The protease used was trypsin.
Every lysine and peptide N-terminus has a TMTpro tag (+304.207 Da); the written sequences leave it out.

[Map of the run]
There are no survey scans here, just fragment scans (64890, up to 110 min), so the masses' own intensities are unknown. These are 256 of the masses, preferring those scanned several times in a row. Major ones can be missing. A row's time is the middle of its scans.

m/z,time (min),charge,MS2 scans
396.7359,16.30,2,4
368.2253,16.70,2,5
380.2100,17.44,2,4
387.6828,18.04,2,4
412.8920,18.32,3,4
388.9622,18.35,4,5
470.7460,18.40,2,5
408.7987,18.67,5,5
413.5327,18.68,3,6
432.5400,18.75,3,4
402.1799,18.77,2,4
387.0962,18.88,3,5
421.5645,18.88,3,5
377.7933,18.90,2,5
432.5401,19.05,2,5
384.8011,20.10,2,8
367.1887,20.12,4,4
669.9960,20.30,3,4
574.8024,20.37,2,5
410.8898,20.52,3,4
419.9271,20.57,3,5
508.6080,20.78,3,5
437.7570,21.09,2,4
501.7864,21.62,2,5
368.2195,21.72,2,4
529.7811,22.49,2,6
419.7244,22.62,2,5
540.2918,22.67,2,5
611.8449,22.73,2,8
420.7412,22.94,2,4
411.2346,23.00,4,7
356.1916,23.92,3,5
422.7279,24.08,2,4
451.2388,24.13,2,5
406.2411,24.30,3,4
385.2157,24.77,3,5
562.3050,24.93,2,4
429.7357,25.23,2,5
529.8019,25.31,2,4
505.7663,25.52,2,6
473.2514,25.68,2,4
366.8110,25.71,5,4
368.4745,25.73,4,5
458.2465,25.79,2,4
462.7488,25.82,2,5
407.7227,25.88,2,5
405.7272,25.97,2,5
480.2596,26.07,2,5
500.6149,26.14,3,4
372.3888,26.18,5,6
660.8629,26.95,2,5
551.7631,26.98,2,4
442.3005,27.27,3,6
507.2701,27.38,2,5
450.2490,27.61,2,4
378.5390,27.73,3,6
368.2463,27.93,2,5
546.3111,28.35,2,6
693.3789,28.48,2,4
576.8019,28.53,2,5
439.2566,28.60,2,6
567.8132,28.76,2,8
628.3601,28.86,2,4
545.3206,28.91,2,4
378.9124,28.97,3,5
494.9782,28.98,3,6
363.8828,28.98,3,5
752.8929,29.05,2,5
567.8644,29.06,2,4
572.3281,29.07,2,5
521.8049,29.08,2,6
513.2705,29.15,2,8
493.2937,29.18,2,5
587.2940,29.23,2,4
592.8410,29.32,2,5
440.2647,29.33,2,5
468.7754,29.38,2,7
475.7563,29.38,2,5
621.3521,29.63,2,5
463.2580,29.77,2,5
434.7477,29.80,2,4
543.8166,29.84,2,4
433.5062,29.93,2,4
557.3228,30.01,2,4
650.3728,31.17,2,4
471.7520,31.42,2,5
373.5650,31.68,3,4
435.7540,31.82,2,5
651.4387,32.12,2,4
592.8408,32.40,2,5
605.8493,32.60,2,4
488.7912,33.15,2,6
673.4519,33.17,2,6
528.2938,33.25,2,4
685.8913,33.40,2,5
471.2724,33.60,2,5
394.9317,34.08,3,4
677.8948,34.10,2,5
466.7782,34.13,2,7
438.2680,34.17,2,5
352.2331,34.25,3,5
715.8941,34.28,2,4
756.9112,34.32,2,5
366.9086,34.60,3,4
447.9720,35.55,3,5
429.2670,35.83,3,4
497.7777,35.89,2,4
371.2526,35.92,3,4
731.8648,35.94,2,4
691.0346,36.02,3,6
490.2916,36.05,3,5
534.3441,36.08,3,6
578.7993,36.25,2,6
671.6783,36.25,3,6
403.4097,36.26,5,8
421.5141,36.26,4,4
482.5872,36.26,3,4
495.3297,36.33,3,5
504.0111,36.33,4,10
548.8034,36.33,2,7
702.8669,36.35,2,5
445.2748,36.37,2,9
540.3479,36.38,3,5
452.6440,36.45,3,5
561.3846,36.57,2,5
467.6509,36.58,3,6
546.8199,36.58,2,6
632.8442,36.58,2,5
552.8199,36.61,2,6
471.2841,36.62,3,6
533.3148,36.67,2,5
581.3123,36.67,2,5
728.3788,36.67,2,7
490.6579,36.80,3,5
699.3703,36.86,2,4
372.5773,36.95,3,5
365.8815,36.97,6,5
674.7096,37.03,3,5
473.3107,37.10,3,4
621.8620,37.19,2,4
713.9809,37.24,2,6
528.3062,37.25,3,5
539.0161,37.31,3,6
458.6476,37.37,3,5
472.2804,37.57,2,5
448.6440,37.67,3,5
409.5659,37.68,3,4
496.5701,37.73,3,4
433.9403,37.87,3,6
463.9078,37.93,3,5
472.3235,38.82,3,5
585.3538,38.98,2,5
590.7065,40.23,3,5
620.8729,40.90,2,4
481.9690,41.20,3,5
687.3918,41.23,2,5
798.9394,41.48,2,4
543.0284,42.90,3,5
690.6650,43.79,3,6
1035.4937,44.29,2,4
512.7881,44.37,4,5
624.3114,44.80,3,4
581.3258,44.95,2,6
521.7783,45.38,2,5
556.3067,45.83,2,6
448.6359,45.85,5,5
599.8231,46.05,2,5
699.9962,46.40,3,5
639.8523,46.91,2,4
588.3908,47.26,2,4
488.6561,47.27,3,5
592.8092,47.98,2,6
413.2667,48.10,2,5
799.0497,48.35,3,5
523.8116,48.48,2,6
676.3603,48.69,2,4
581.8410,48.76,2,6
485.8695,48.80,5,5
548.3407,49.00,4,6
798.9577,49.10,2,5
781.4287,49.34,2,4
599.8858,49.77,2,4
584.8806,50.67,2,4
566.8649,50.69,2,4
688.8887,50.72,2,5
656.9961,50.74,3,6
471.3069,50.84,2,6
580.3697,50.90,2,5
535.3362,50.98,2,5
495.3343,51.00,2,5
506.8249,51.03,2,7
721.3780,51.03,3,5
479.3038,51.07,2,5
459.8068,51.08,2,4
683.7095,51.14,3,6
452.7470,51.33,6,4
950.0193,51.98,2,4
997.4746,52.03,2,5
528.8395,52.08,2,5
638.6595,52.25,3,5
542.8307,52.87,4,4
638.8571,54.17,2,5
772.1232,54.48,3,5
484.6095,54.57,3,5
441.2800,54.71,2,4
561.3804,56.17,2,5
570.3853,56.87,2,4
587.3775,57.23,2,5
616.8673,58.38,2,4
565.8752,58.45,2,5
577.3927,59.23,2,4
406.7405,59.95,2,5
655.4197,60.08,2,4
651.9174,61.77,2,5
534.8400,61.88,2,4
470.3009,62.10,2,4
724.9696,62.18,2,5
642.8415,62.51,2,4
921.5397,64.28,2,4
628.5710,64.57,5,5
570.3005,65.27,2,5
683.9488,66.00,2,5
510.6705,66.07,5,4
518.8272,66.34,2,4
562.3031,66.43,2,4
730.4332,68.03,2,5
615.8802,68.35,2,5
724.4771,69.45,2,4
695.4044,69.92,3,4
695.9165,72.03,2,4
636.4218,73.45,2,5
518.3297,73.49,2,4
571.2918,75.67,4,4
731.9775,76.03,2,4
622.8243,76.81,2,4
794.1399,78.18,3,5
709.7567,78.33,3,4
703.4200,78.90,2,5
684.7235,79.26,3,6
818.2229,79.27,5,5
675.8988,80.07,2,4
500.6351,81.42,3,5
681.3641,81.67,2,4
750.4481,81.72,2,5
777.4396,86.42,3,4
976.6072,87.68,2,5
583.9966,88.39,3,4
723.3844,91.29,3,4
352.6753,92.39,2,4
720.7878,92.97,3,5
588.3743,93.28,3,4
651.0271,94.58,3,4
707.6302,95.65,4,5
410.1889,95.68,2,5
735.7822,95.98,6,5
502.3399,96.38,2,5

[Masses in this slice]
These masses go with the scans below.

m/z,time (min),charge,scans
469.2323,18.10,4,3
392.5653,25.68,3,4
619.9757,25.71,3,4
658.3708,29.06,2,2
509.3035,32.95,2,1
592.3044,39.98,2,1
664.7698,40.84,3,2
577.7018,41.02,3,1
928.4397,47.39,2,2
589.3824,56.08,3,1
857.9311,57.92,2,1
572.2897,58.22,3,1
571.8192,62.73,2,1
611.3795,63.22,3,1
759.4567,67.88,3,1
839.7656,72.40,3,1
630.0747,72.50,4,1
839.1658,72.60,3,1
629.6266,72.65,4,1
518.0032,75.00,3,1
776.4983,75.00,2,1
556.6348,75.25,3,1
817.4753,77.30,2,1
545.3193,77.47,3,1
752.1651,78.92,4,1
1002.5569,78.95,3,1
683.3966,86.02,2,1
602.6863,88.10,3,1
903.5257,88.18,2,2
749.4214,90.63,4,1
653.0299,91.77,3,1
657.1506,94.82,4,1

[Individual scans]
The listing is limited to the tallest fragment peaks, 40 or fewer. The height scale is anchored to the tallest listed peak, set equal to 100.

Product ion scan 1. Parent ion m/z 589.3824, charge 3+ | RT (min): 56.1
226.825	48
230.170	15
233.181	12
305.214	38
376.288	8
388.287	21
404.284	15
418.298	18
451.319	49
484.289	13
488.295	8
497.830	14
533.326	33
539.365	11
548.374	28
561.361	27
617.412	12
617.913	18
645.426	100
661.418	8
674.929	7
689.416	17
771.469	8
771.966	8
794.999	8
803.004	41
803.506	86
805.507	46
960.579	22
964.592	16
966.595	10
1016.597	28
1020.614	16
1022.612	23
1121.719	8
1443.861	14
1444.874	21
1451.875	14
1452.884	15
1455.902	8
Assignments: 305.214 -> intact tag, 418.298 -> b1, 451.319 -> y1, 533.326 -> b2, 539.365 -> y4++, 548.374 -> y2, 561.361 -> b5++, 617.412 -> y6++, 645.426 -> y3, 661.418 -> a4, 674.929 -> y7++, 689.416 -> b4, 1121.719 -> b5
Best candidate: LDGVKPPK
Est. probability: 0.99

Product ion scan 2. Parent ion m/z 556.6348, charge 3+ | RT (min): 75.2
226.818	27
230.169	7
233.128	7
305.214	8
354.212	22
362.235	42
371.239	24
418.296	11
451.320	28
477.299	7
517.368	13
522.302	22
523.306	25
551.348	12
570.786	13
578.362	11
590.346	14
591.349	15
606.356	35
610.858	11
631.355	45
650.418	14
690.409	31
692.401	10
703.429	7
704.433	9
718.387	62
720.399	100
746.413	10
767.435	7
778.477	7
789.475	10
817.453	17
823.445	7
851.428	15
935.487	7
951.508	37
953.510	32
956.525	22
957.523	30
Assignments: 305.214 -> intact tag, 354.212 -> y3-NH3, 362.235 -> b1, 371.239 -> y3, 578.362 -> a3, 606.356 -> b3, 631.355 -> y5, 692.401 -> a4, 718.387 -> y6, 720.399 -> b4, 817.453 -> y7
Best candidate: GPFNMVSPYPVR
Est. probability: 0.99

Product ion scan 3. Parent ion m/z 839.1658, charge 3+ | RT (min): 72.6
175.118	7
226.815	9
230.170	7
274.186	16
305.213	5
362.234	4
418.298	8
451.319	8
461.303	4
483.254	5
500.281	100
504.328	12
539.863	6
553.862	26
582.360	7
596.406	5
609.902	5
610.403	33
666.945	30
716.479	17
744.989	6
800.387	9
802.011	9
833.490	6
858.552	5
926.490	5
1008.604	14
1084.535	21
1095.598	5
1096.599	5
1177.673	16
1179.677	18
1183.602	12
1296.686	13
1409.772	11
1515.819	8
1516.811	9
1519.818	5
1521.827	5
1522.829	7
Assignments: 175.118 -> y1, 274.186 -> y2, 305.213 -> intact tag, 362.234 -> b1, 461.303 -> b2, 483.254 -> y4-NH3, 500.281 -> y4, 504.328 -> b4++, 553.862 -> b5++, 610.403 -> b6++, 666.945 -> b7++, 716.479 -> b8++, 744.989 -> b9++, 800.387 -> y7, 802.011 -> b10++, 833.490 -> parent-NH3+++, 858.552 -> b11++, 1008.604 -> b14++, 1084.535 -> y10, 1183.602 -> y11, 1296.686 -> y12, 1409.772 -> y13
Best candidate: GVNKVILVGNLGQDPEVR
Est. probability: 0.99

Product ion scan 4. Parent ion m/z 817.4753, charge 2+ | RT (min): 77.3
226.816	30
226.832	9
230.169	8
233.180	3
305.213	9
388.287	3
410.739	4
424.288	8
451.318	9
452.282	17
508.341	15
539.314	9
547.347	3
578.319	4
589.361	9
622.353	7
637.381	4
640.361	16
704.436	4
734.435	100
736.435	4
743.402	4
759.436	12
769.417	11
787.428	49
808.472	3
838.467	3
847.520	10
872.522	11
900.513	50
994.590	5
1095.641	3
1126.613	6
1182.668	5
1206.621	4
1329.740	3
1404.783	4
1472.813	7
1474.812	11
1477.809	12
Assignments: 305.213 -> intact tag, 424.288 -> a1, 451.318 -> y1, 452.282 -> b1, 508.341 -> y2, 539.314 -> b2, 622.353 -> b3-H2O, 637.381 -> y3, 640.361 -> b3, 734.435 -> y4, 759.436 -> a4, 769.417 -> b4-H2O, 787.428 -> b4, 808.472 -> parent-H2O++, 847.520 -> y5, 872.522 -> a5, 900.513 -> b5, 994.590 -> y6, 1095.641 -> y7, 1126.613 -> b7, 1182.668 -> y8
Best candidate: FSTFIPEGK
Est. probability: 0.99

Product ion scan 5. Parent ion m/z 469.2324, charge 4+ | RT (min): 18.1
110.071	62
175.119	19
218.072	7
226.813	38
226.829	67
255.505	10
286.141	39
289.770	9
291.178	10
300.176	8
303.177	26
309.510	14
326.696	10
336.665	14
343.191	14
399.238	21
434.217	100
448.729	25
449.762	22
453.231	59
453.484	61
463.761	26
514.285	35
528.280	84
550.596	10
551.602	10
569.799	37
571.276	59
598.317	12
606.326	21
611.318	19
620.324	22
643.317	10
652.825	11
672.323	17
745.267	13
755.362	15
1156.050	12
Assignments: 110.071 -> immonium H, 175.119 -> y1, 286.141 -> y4++, 291.178 -> b2-NH3++, 303.177 -> y2, 309.510 -> b5+++, 326.696 -> b3-NH3++, 336.665 -> y5++, 399.238 -> b4++, 434.217 -> y3, 453.231 -> parent-CH4SO++++, 453.484 -> parent-CH4SO++++ M+1, 463.761 -> b5++, 528.280 -> b6++, 571.276 -> y4, 643.317 -> b8-H2O++, 672.323 -> y5, 755.362 -> y6-CH4SO
Best candidate: RHAQEEM(ox)THMQR
Est. probability: 0.99

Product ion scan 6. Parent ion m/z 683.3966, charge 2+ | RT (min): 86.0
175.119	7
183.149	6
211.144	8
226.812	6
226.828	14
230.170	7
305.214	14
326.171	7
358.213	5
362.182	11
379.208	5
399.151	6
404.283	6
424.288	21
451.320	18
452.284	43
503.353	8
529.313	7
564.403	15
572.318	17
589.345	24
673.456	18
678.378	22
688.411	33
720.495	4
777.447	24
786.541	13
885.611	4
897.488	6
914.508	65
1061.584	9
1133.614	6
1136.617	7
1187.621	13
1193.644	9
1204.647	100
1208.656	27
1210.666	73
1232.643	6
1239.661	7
Assignments: 175.119 -> y1, 305.214 -> intact tag, 326.171 -> PEV internal, 358.213 -> PLF internal, 362.182 -> y3-NH3, 379.208 -> y3, 424.288 -> a1, 452.284 -> b1, 572.318 -> y5-NH3, 589.345 -> y5, 678.378 -> b3, 688.411 -> y6, 777.447 -> b4, 897.488 -> y8-NH3, 914.508 -> y8
Best candidate: FPEVPLFGR
Est. probability: 0.99

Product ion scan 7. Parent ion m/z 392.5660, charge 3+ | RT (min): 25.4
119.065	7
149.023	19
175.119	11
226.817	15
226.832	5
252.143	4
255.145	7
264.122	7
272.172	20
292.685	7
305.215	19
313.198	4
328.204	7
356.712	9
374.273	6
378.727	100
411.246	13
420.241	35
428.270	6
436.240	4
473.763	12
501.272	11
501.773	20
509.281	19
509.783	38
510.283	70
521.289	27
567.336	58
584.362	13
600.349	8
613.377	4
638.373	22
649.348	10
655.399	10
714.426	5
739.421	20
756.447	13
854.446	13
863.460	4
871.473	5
Assignments: 175.119 -> y1, 255.145 -> y2-NH3, 272.172 -> y2, 292.685 -> y5++, 305.215 -> intact tag, 313.198 -> GVR internal, 328.204 -> y6++, 378.727 -> y7++, 411.246 -> y3-NH3, 420.241 -> b1, 428.270 -> y3, 521.289 -> b2, 567.336 -> y5-NH3, 584.362 -> y5, 638.373 -> y6-NH3, 649.348 -> b4, 655.399 -> y6, 739.421 -> y7-NH3, 756.447 -> y7
Best candidate: DTAGVRPR
Est. probability: 0.99

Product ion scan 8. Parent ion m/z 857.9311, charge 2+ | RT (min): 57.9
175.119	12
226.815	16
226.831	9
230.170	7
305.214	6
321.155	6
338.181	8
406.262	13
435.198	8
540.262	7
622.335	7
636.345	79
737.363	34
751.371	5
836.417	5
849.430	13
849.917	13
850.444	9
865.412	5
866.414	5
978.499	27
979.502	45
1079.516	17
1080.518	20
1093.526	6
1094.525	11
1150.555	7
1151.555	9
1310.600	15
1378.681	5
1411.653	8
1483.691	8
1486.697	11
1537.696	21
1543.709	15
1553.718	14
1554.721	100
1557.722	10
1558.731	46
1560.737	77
Assignments: 175.119 -> y1, 305.214 -> intact tag, 321.155 -> y2-NH3, 338.181 -> y2, 406.262 -> b1, 435.198 -> y3-NH3, 622.335 -> b3, 636.345 -> y5, 737.363 -> b4, 751.371 -> y6, 850.444 -> b5, 865.412 -> y7, 866.414 -> y7 M+1, 978.499 -> y8, 1079.516 -> b7, 1080.518 -> b7 M+1, 1093.526 -> y9, 1150.555 -> b8, 1151.555 -> b8 M+1
Best candidate: TSEDINDALNYR
Est. probability: 0.99

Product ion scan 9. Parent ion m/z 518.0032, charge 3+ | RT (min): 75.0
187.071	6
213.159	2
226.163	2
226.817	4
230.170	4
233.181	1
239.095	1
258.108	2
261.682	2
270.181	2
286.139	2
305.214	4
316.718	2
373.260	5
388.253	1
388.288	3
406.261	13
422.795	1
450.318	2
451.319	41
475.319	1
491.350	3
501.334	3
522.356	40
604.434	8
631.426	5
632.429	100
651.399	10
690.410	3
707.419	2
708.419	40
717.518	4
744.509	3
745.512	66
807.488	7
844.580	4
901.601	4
Assignments: 187.071 -> GE internal, 213.159 -> LV internal, 226.163 -> y1++, 258.108 -> GEA internal, 261.682 -> y2++, 270.181 -> LVG internal, 286.139 -> VGE internal, 305.214 -> intact tag, 406.261 -> b1, 451.319 -> y1, 491.350 -> a2, 501.334 -> b2-H2O, 522.356 -> y2, 604.434 -> a3, 632.429 -> b3, 651.399 -> y3, 690.410 -> y4-H2O, 708.419 -> y4, 717.518 -> a4, 745.512 -> b4, 807.488 -> y5, 844.580 -> b5, 901.601 -> b6
Best candidate: TLILVGEAK
Est. probability: 0.99

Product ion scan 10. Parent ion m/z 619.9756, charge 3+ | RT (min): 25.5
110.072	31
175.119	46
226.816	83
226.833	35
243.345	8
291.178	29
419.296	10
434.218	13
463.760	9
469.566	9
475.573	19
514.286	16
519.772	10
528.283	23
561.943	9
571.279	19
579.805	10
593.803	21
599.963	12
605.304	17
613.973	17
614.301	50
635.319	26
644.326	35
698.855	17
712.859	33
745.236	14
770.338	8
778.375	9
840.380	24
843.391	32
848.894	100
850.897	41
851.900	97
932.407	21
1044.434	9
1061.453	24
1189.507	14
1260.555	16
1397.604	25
Compared with scan 5, the neutral mass is about 16.00 Da lighter. The peaks in common include that scan's b5++, b6++, y1, y3 and y4.
Assignments: 110.072 -> immonium H, 175.119 -> y1, 291.178 -> b2-NH3++, 434.218 -> y3, 463.760 -> b5++, 519.772 -> b6-NH3++, 528.283 -> b6++, 571.279 -> y4, 593.803 -> b7++, 613.973 -> parent-H2O+++, 614.301 -> parent-NH3+++, 635.319 -> b8-H2O++, 644.326 -> b8++, 712.859 -> b9++, 778.375 -> b10++, 932.407 -> y7, 1044.434 -> y8-NH3, 1061.453 -> y8, 1189.507 -> y9, 1260.555 -> y10, 1397.604 -> y11
Best candidate: RHAQEEMTHMQR
Est. probability: 0.99

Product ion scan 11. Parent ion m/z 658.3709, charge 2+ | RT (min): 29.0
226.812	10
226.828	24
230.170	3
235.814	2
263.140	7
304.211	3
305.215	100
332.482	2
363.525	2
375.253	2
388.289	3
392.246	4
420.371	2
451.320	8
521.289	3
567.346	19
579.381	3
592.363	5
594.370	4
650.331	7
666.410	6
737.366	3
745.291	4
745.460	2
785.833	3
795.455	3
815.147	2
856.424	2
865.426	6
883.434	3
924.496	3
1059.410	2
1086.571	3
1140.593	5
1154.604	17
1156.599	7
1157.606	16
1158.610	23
Assignments: 305.215 -> intact tag, 392.246 -> b1, 451.320 -> y1, 521.289 -> b2, 795.455 -> y5, 865.426 -> b6, 924.496 -> y6
Best candidate: SEGTADK
Est. probability: 0.85

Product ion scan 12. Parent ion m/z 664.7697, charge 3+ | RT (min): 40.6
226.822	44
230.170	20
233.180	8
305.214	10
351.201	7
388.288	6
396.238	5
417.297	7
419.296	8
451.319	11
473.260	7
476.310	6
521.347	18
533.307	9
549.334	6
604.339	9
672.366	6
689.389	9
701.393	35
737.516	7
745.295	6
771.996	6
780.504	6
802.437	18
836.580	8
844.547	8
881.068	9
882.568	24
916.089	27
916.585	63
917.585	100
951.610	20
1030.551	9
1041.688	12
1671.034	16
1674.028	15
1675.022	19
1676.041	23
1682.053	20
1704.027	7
Assignments: 305.214 -> intact tag, 451.319 -> y1, 476.310 -> b3++, 521.347 -> y4++, 737.516 -> b1, 836.580 -> b2, 951.610 -> b3, 1041.688 -> y4
Best candidate: KVDSAKK
Est. probability: 0.90

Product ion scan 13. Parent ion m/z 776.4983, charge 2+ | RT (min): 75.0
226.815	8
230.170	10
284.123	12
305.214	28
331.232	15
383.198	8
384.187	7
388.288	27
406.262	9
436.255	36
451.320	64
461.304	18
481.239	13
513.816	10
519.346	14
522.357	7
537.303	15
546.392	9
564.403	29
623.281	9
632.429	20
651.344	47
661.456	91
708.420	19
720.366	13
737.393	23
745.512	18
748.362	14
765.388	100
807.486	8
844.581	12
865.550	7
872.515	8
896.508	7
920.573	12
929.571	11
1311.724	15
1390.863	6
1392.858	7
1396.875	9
The same neutral mass as scan 9, in a different charge state and at about the same time. Shared peaks include scan 9's b1, b3, b4, b5, y1, y2, y4 and y5.
Assignments: 305.214 -> intact tag, 406.262 -> b1, 451.320 -> y1, 519.346 -> b2, 522.357 -> y2, 632.429 -> b3, 708.420 -> y4, 745.512 -> b4, 807.486 -> y5, 844.581 -> b5, 920.573 -> y6
Best candidate: TLILVGEAK
Est. probability: 0.99
Further peaks fit a co-eluting peptide: MTNNPPSAQIKPGEYGFPLK (4+, m/z 776.19): 537.303 -> b2, 564.403 -> y2, 651.344 -> b3, 661.456 -> y3, 765.388 -> b4, 865.550 -> y5, 1311.724 -> y9

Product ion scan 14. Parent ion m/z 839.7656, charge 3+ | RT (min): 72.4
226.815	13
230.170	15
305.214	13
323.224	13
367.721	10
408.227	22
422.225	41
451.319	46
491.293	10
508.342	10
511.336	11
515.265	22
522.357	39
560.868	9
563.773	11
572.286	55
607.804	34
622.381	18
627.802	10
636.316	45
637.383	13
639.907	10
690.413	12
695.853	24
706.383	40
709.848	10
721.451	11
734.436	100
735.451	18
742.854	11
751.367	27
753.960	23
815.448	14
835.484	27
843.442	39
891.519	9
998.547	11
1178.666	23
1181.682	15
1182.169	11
Assignments: 305.214 -> intact tag, 367.721 -> y4++, 422.225 -> b4++, 451.319 -> y1, 491.293 -> b1, 515.265 -> b5++, 522.357 -> y2, 563.773 -> b6-NH3++, 572.286 -> b6++, 607.804 -> b7++, 627.802 -> b8-NH3++, 636.316 -> b8++, 637.383 -> y3, 706.383 -> b3, 709.848 -> b9++, 734.436 -> y4, 751.367 -> b10-H2O++, 815.448 -> a4, 835.484 -> y5, 843.442 -> b4, 998.547 -> y6
Best candidate: WTNHWNAGFTYTPDAK
Est. probability: 0.99

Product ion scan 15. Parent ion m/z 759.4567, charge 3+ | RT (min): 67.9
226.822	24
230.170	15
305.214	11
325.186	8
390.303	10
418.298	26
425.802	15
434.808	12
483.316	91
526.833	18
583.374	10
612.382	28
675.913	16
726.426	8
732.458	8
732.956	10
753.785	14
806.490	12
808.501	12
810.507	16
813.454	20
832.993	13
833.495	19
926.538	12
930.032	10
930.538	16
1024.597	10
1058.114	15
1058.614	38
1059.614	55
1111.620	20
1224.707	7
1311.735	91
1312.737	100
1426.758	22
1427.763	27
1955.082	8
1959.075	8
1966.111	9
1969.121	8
Assignments: 305.214 -> intact tag, 325.186 -> PVQ internal, 390.303 -> a1, 418.298 -> b1, 425.802 -> b2++, 483.316 -> b3++, 526.833 -> b4++, 583.374 -> b5++, 612.382 -> y5, 675.913 -> b7++, 726.426 -> y6, 732.458 -> b8++, 732.956 -> b8++ M+1, 753.785 -> parent-NH3+++, 813.454 -> y7, 832.993 -> b10++, 833.495 -> b10++ M+1, 926.538 -> y8, 930.032 -> y14++, 930.538 -> y14++ M+1, 1111.620 -> y10, 1224.707 -> y11, 1311.735 -> y12, 1312.737 -> y12 M+1, 1426.758 -> y13, 1427.763 -> y13 M+1
Best candidate: IKN(deam)SIGQLSNPVQIR
Est. probability: 0.99

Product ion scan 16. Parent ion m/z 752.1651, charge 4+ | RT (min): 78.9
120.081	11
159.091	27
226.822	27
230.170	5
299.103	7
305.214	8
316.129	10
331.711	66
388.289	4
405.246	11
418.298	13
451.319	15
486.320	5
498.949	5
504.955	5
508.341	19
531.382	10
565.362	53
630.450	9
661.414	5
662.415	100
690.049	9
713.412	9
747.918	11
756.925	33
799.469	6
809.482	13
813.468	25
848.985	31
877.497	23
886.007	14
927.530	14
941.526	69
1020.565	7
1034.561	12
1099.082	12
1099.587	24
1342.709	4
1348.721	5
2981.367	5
Assignments: 120.081 -> immonium F, 159.091 -> immonium W, 305.214 -> intact tag, 316.129 -> WE internal, 331.711 -> y4++, 405.246 -> y5++, 418.298 -> b1, 451.319 -> y1, 486.320 -> b6++, 508.341 -> y2, 531.382 -> b2, 565.362 -> y3, 630.450 -> b3, 662.415 -> y4, 713.412 -> b10++, 756.925 -> b11++, 809.482 -> y5, 813.468 -> b12++, 848.985 -> b13++, 877.497 -> b14++, 941.526 -> b15++, 1034.561 -> b16++, 1099.082 -> b17++, 1099.587 -> b17++ M+1
Best candidate: ILVGQRPENNSLAGQWEFPGGK
Est. probability: 0.99

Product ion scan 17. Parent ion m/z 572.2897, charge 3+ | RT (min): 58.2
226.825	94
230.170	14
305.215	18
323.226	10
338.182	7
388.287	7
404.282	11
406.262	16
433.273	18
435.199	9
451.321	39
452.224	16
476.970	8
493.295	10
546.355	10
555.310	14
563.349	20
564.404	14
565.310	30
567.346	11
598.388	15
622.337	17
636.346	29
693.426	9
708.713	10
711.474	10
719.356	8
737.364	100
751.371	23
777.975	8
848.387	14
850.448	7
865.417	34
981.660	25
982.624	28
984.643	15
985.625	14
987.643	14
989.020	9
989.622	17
Same neutral mass as scan 8, at another charge and at about the same time. The peaks in common include that scan's b1, b3, b4, b5, y2, y5, y6 and y7.
Assignments: 305.215 -> intact tag, 338.182 -> y2, 406.262 -> b1, 435.199 -> y3-NH3, 452.224 -> y3, 493.295 -> b2, 565.310 -> y4, 622.337 -> b3, 636.346 -> y5, 719.356 -> b4-H2O, 737.364 -> b4, 751.371 -> y6, 848.387 -> y7-NH3, 850.448 -> b5, 865.417 -> y7
Best candidate: TSEDINDALNYR
Est. probability: 0.99

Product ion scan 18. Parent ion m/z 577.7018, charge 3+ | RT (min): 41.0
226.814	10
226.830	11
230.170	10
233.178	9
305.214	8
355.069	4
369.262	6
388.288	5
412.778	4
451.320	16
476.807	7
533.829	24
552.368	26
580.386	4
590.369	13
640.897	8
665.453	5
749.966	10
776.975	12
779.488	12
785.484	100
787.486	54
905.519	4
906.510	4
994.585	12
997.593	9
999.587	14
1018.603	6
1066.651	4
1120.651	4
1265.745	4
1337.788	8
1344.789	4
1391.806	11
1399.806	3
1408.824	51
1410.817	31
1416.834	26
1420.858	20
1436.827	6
Assignments: 305.214 -> intact tag, 369.262 -> b1++, 412.778 -> b2++, 451.320 -> y1, 476.807 -> b3++, 533.829 -> b4++, 552.368 -> y2, 590.369 -> b5++, 640.897 -> b6++, 665.453 -> y3, 779.488 -> y4, 994.585 -> y6, 1066.651 -> b4
Best candidate: KSQNITK
Est. probability: 0.99

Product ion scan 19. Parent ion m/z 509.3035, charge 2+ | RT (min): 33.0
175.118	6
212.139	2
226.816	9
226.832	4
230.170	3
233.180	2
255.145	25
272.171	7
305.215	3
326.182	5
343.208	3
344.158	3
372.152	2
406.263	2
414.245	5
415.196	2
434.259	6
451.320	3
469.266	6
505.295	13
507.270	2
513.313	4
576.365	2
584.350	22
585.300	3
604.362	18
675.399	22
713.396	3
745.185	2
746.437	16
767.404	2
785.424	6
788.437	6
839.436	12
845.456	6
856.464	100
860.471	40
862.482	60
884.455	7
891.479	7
Assignments: 175.118 -> y1, 255.145 -> y2-NH3, 272.171 -> y2, 305.215 -> intact tag, 326.182 -> y3-NH3, 343.208 -> y3, 406.263 -> a1, 414.245 -> y4, 434.259 -> b1, 505.295 -> b2, 513.313 -> y5, 576.365 -> a3, 584.350 -> y6, 604.362 -> b3, 675.399 -> b4, 746.437 -> b5
Best candidate: EAVAAPR
Est. probability: 0.99

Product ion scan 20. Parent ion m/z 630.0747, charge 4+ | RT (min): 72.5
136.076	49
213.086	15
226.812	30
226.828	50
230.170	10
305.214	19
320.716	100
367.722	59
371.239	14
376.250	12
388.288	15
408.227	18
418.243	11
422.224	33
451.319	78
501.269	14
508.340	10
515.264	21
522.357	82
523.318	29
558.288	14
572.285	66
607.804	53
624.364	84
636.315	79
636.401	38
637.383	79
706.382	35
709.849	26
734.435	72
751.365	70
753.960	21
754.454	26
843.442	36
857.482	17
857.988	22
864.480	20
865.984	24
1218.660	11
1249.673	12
Same neutral mass as scan 14, in a different charge state and at about the same time. Recurring here: scan 14's b7++, b8++, b9++, y1, y2, y3, y4 and y4++.
Assignments: 136.076 -> immonium Y, 213.086 -> PD internal, 305.214 -> intact tag, 367.722 -> y4++, 418.243 -> y5++, 422.224 -> b4++, 451.319 -> y1, 515.264 -> b5++, 522.357 -> y2, 572.285 -> b6++, 607.804 -> b7++, 636.315 -> b8++, 637.383 -> y3, 706.382 -> b3, 709.849 -> b9++, 734.435 -> y4, 751.365 -> b10-H2O++, 843.442 -> b4
Best candidate: WTNHWNAGFTYTPDAK
Est. probability: 0.99

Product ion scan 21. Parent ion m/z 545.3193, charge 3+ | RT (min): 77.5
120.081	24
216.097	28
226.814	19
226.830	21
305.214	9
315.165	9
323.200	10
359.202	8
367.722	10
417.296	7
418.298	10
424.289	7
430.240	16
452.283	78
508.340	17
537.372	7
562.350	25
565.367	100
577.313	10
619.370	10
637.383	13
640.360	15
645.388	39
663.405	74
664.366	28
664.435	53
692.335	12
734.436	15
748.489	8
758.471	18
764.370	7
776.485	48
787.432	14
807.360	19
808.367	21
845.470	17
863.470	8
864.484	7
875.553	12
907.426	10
The same neutral mass as scan 4, in a different charge state and at about the same time. The peaks in common include scan 4's b1, b3, b4, y2, y3 and y4.
Assignments: 120.081 -> immonium F, 305.214 -> intact tag, 367.722 -> y4++, 424.289 -> a1, 452.283 -> b1, 508.340 -> y2, 619.370 -> y3-H2O, 637.383 -> y3, 640.360 -> b3, 734.436 -> y4, 787.432 -> b4
Best candidate: FSTFIPEGK
Est. probability: 0.99

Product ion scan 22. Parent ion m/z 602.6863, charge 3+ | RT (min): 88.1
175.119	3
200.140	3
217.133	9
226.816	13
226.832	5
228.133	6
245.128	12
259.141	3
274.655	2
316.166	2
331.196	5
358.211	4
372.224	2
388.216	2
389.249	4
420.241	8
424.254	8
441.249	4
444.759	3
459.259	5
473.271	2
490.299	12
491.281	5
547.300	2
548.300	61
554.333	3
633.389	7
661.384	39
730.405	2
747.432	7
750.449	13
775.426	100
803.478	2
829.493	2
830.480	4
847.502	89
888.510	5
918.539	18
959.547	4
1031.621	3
Assignments: 175.119 -> y1, 200.140 -> LN-CO internal, 217.133 -> PF-CO internal, 228.133 -> LN internal, 245.128 -> PF internal, 259.141 -> y2-NH3, 316.166 -> APF internal, 358.211 -> PFI internal, 372.224 -> y3-NH3, 389.249 -> y3, 420.241 -> b1, 424.254 -> y7++, 459.259 -> PFIT internal, 473.271 -> b2-H2O, 490.299 -> y4, 491.281 -> b2, 548.300 -> b3, 633.389 -> a4, 661.384 -> b4, 747.432 -> a5, 750.449 -> y6, 775.426 -> b5, 829.493 -> y7-H2O, 830.480 -> y7-NH3, 847.502 -> y7, 888.510 -> b6, 918.539 -> y8, 959.547 -> b7, 1031.621 -> y9
Best candidate: DAGLNIAPFITLTR
Est. probability: 0.99

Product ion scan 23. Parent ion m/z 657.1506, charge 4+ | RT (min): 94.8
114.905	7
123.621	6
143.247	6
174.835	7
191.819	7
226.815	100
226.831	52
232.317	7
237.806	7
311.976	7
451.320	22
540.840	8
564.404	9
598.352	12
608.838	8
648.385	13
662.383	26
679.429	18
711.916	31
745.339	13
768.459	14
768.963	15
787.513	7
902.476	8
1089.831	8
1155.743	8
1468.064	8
Assignments: 451.320 -> y1, 540.840 -> b7++, 564.404 -> y2, 598.352 -> b8++, 662.383 -> b9++, 679.429 -> y3, 711.916 -> b10++, 768.459 -> b11++, 768.963 -> b11++ M+1
Best candidate: VILVDHVDQVLINALDIK
Est. probability: 0.90

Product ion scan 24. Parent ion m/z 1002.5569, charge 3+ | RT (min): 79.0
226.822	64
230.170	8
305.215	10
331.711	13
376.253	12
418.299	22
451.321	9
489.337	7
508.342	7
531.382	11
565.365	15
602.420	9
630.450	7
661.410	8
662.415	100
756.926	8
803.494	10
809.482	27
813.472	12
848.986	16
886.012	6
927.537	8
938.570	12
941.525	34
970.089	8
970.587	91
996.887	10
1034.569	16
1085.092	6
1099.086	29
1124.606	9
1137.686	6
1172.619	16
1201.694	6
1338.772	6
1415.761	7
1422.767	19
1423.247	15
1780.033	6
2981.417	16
Same neutral mass as scan 16, at another charge and at about the same time. Recurring here: scan 16's b16++, b17++, y1, y2, y3, y4, y4++ and y5.
Assignments: 305.215 -> intact tag, 331.711 -> y4++, 418.299 -> b1, 451.321 -> y1, 508.342 -> y2, 531.382 -> b2, 565.365 -> y3, 630.450 -> b3, 662.415 -> y4, 756.926 -> b11++, 809.482 -> y5, 813.472 -> b12++, 848.986 -> b13++, 941.525 -> b15++, 1034.569 -> b16++, 1099.086 -> b17++, 1124.606 -> y7, 1172.619 -> b18++
Best candidate: ILVGQRPENNSLAGQWEFPGGK
Est. probability: 0.99

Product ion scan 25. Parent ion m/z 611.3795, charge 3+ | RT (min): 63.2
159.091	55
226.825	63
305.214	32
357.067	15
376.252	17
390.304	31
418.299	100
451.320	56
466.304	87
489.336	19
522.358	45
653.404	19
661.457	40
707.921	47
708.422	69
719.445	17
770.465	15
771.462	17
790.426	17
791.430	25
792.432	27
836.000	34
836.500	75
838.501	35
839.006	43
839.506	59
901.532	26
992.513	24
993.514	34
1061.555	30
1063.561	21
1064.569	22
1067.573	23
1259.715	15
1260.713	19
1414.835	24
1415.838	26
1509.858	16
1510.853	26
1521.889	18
Assignments: 305.214 -> intact tag, 390.304 -> a1, 418.299 -> b1, 451.320 -> y1, 466.304 -> y5++, 661.457 -> y3, 707.921 -> y10++, 708.422 -> y10++ M+1, 901.532 -> b6, 1414.835 -> y10, 1415.838 -> y10 M+1
Best candidate: LPSALDNRPLK
Est. probability: 0.90

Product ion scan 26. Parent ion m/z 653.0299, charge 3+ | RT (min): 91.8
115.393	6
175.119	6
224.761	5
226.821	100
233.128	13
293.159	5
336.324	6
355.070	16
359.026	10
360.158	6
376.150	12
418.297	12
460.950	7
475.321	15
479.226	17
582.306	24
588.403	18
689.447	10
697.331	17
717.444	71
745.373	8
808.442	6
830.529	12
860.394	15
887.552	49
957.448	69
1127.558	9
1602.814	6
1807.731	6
Assignments: 175.119 -> y1, 360.158 -> DML internal, 376.150 -> PYD internal, 418.297 -> b1, 475.321 -> b2, 479.226 -> y7++, 582.306 -> y4, 588.403 -> b3, 689.447 -> a4, 697.331 -> y5, 717.444 -> b4, 830.529 -> b5, 860.394 -> y6, 887.552 -> b6, 957.448 -> y7, 1127.558 -> y9
Best candidate: IGLELGLPYDMLYR
Est. probability: 0.99

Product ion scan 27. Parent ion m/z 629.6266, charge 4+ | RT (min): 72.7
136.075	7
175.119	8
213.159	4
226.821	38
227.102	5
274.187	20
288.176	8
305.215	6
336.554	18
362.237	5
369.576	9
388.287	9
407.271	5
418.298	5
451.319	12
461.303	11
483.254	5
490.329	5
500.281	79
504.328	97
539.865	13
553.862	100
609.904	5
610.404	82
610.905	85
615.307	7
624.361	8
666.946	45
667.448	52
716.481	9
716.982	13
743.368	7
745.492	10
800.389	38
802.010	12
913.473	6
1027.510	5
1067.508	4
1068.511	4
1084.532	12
Same neutral mass as scan 3, in a different charge state and at about the same time. Recurring here: scan 3's b7++, b8++, b10++, y1, y2, y4, y7 and y10.
Assignments: 175.119 -> y1, 213.159 -> VI internal, 227.102 -> PE internal, 274.187 -> y2, 305.215 -> intact tag, 362.237 -> b1, 461.303 -> b2, 483.254 -> y4-NH3, 500.281 -> y4, 504.328 -> b4++, 553.862 -> b5++, 610.404 -> b6++, 610.905 -> b6++ M+1, 615.307 -> y5, 666.946 -> b7++, 667.448 -> b7++ M+1, 716.481 -> b8++, 716.982 -> b8++ M+1, 743.368 -> y6, 745.492 -> VNKV internal, 800.389 -> y7, 802.010 -> b10++, 913.473 -> y8, 1027.510 -> y9, 1067.508 -> y10-NH3, 1068.511 -> y10-NH3 M+1, 1084.532 -> y10
Best candidate: GVNKVILVGNLGQDPEVR
Est. probability: 0.99

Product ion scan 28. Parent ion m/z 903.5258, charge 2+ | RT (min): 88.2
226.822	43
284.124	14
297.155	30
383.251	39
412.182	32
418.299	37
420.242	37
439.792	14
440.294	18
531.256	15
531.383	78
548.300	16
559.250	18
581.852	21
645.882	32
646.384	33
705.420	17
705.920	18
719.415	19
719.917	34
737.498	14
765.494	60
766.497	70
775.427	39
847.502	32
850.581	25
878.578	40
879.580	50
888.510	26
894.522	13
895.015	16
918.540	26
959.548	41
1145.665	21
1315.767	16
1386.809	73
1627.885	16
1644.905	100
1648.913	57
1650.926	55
The same neutral mass as scan 22, at another charge and at about the same time. Recurring here: that scan's b1, b3, b5, b6, b7, y7 and y8.
Assignments: 420.242 -> b1, 548.300 -> b3, 775.427 -> b5, 847.502 -> y7, 888.510 -> b6, 894.522 -> parent-H2O++, 895.015 -> parent-NH3++, 918.540 -> y8, 959.548 -> b7, 1145.665 -> y10, 1315.767 -> y12, 1386.809 -> y13
Best candidate: DAGLNIAPFITLTR
Est. probability: 0.99

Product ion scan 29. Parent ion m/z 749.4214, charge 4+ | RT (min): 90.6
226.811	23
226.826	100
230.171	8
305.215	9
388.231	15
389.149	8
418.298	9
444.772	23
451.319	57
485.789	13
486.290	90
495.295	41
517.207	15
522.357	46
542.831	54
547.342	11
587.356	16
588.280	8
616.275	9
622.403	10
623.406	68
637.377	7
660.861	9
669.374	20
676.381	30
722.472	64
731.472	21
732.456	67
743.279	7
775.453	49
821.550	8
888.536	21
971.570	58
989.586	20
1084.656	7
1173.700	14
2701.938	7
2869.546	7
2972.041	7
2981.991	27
Assignments: 305.215 -> intact tag, 389.149 -> PSGM(ox) internal, 418.298 -> b1, 451.319 -> y1, 517.207 -> PSGM(ox)Q internal, 522.357 -> y2, 547.342 -> b2, 616.275 -> PSGM(ox)QV internal, 623.406 -> y3, 637.377 -> y10-CH4SO++, 660.861 -> y10-NH3++, 669.374 -> y10++, 676.381 -> b3, 722.472 -> y4, 775.453 -> b4, 821.550 -> y5, 888.536 -> b5, 971.570 -> b6-H2O, 989.586 -> b6, 1084.656 -> b7-H2O, 1173.700 -> b8
Best candidate: IEEVLTLALQNEPSGM(ox)QVVTAK
Est. probability: 0.99

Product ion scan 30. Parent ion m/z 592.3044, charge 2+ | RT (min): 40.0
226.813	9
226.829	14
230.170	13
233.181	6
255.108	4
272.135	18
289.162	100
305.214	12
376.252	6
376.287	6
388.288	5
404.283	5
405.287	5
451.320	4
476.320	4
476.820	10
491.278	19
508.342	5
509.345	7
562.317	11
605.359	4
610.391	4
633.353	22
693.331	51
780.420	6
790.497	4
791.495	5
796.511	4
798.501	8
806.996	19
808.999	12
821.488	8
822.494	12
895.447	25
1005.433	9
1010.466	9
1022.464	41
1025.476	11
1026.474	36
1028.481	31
Assignments: 272.135 -> y2-NH3, 289.162 -> y2, 305.214 -> intact tag, 376.252 -> b1, 491.278 -> b2, 562.317 -> b3, 605.359 -> a4, 633.353 -> b4, 693.331 -> y6, 780.420 -> b5, 895.447 -> b6
Best candidate: ADAAFDNR
Est. probability: 0.99

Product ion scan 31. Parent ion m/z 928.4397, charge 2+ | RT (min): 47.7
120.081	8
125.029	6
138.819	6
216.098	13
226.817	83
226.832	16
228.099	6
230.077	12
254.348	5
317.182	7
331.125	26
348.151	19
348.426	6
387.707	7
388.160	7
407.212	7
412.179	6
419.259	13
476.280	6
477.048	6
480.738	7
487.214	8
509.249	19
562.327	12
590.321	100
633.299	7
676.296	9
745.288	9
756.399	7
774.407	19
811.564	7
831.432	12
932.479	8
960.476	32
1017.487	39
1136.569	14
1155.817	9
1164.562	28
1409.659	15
Assignments: 120.081 -> immonium F, 216.098 -> TN internal, 230.077 -> y2-NH3, 331.125 -> y3-NH3, 348.151 -> y3, 419.259 -> b1, 476.280 -> b2, 487.214 -> y5-NH3, 562.327 -> a3, 590.321 -> b3, 756.399 -> b5-H2O, 774.407 -> b5, 831.432 -> b6, 932.479 -> a7, 960.476 -> b7, 1017.487 -> b8, 1136.569 -> a9, 1164.562 -> b9, 1409.659 -> b12
Best candidate: NGNPSGEGFTSGVTNN
Est. probability: 0.99

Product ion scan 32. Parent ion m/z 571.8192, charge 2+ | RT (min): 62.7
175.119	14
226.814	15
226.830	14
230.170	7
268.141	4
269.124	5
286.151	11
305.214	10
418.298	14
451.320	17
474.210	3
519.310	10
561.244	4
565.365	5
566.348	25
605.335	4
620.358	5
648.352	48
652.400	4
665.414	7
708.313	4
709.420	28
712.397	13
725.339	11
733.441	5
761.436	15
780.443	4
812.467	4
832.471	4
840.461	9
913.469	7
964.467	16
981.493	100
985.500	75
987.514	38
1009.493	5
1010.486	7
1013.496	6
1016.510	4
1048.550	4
Assignments: 175.119 -> y1, 286.151 -> y2-NH3, 305.214 -> intact tag, 418.298 -> b1, 474.210 -> y4-NH3, 561.244 -> y5-NH3, 565.365 -> b2, 652.400 -> b3, 708.313 -> y6-NH3, 709.420 -> b4, 725.339 -> y6, 812.467 -> a5, 840.461 -> b5
Best candidate: LFSGMQR
Est. probability: 0.99
Further peaks fit a co-eluting peptide: VDEIATDVDK (3+, m/z 571.66): 451.320 -> y1, 519.310 -> b2, 566.348 -> y2, 648.352 -> b3, 665.414 -> y3, 761.436 -> b4, 780.443 -> y4, 832.471 -> b5, 1048.550 -> b7

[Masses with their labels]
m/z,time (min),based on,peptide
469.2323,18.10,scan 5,RHAQEEM(ox)THMQR
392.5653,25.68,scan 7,DTAGVRPR
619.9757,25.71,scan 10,RHAQEEMTHMQR
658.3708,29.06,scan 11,SEGTADK
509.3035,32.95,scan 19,EAVAAPR
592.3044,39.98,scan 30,ADAAFDNR
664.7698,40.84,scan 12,KVDSAKK
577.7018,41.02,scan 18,KSQNITK
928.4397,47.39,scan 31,NGNPSGEGFTSGVTNN
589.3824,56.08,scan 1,LDGVKPPK
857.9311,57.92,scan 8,TSEDINDALNYR
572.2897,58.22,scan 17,TSEDINDALNYR
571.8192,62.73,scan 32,LFSGMQR
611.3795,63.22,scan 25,LPSALDNRPLK
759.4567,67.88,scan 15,IKN(deam)SIGQLSNPVQIR
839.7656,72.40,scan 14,WTNHWNAGFTYTPDAK
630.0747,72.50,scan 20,WTNHWNAGFTYTPDAK
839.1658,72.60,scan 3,GVNKVILVGNLGQDPEVR
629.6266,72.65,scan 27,GVNKVILVGNLGQDPEVR
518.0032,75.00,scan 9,TLILVGEAK
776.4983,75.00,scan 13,TLILVGEAK
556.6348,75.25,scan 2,GPFNMVSPYPVR
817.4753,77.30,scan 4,FSTFIPEGK
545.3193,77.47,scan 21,FSTFIPEGK
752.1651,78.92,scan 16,ILVGQRPENNSLAGQWEFPGGK
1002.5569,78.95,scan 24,ILVGQRPENNSLAGQWEFPGGK
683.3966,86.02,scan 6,FPEVPLFGR
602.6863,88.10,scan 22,DAGLNIAPFITLTR
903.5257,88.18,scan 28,DAGLNIAPFITLTR
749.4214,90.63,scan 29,IEEVLTLALQNEPSGM(ox)QVVTAK
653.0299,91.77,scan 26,IGLELGLPYDMLYR
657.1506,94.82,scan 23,VILVDHVDQVLINALDIK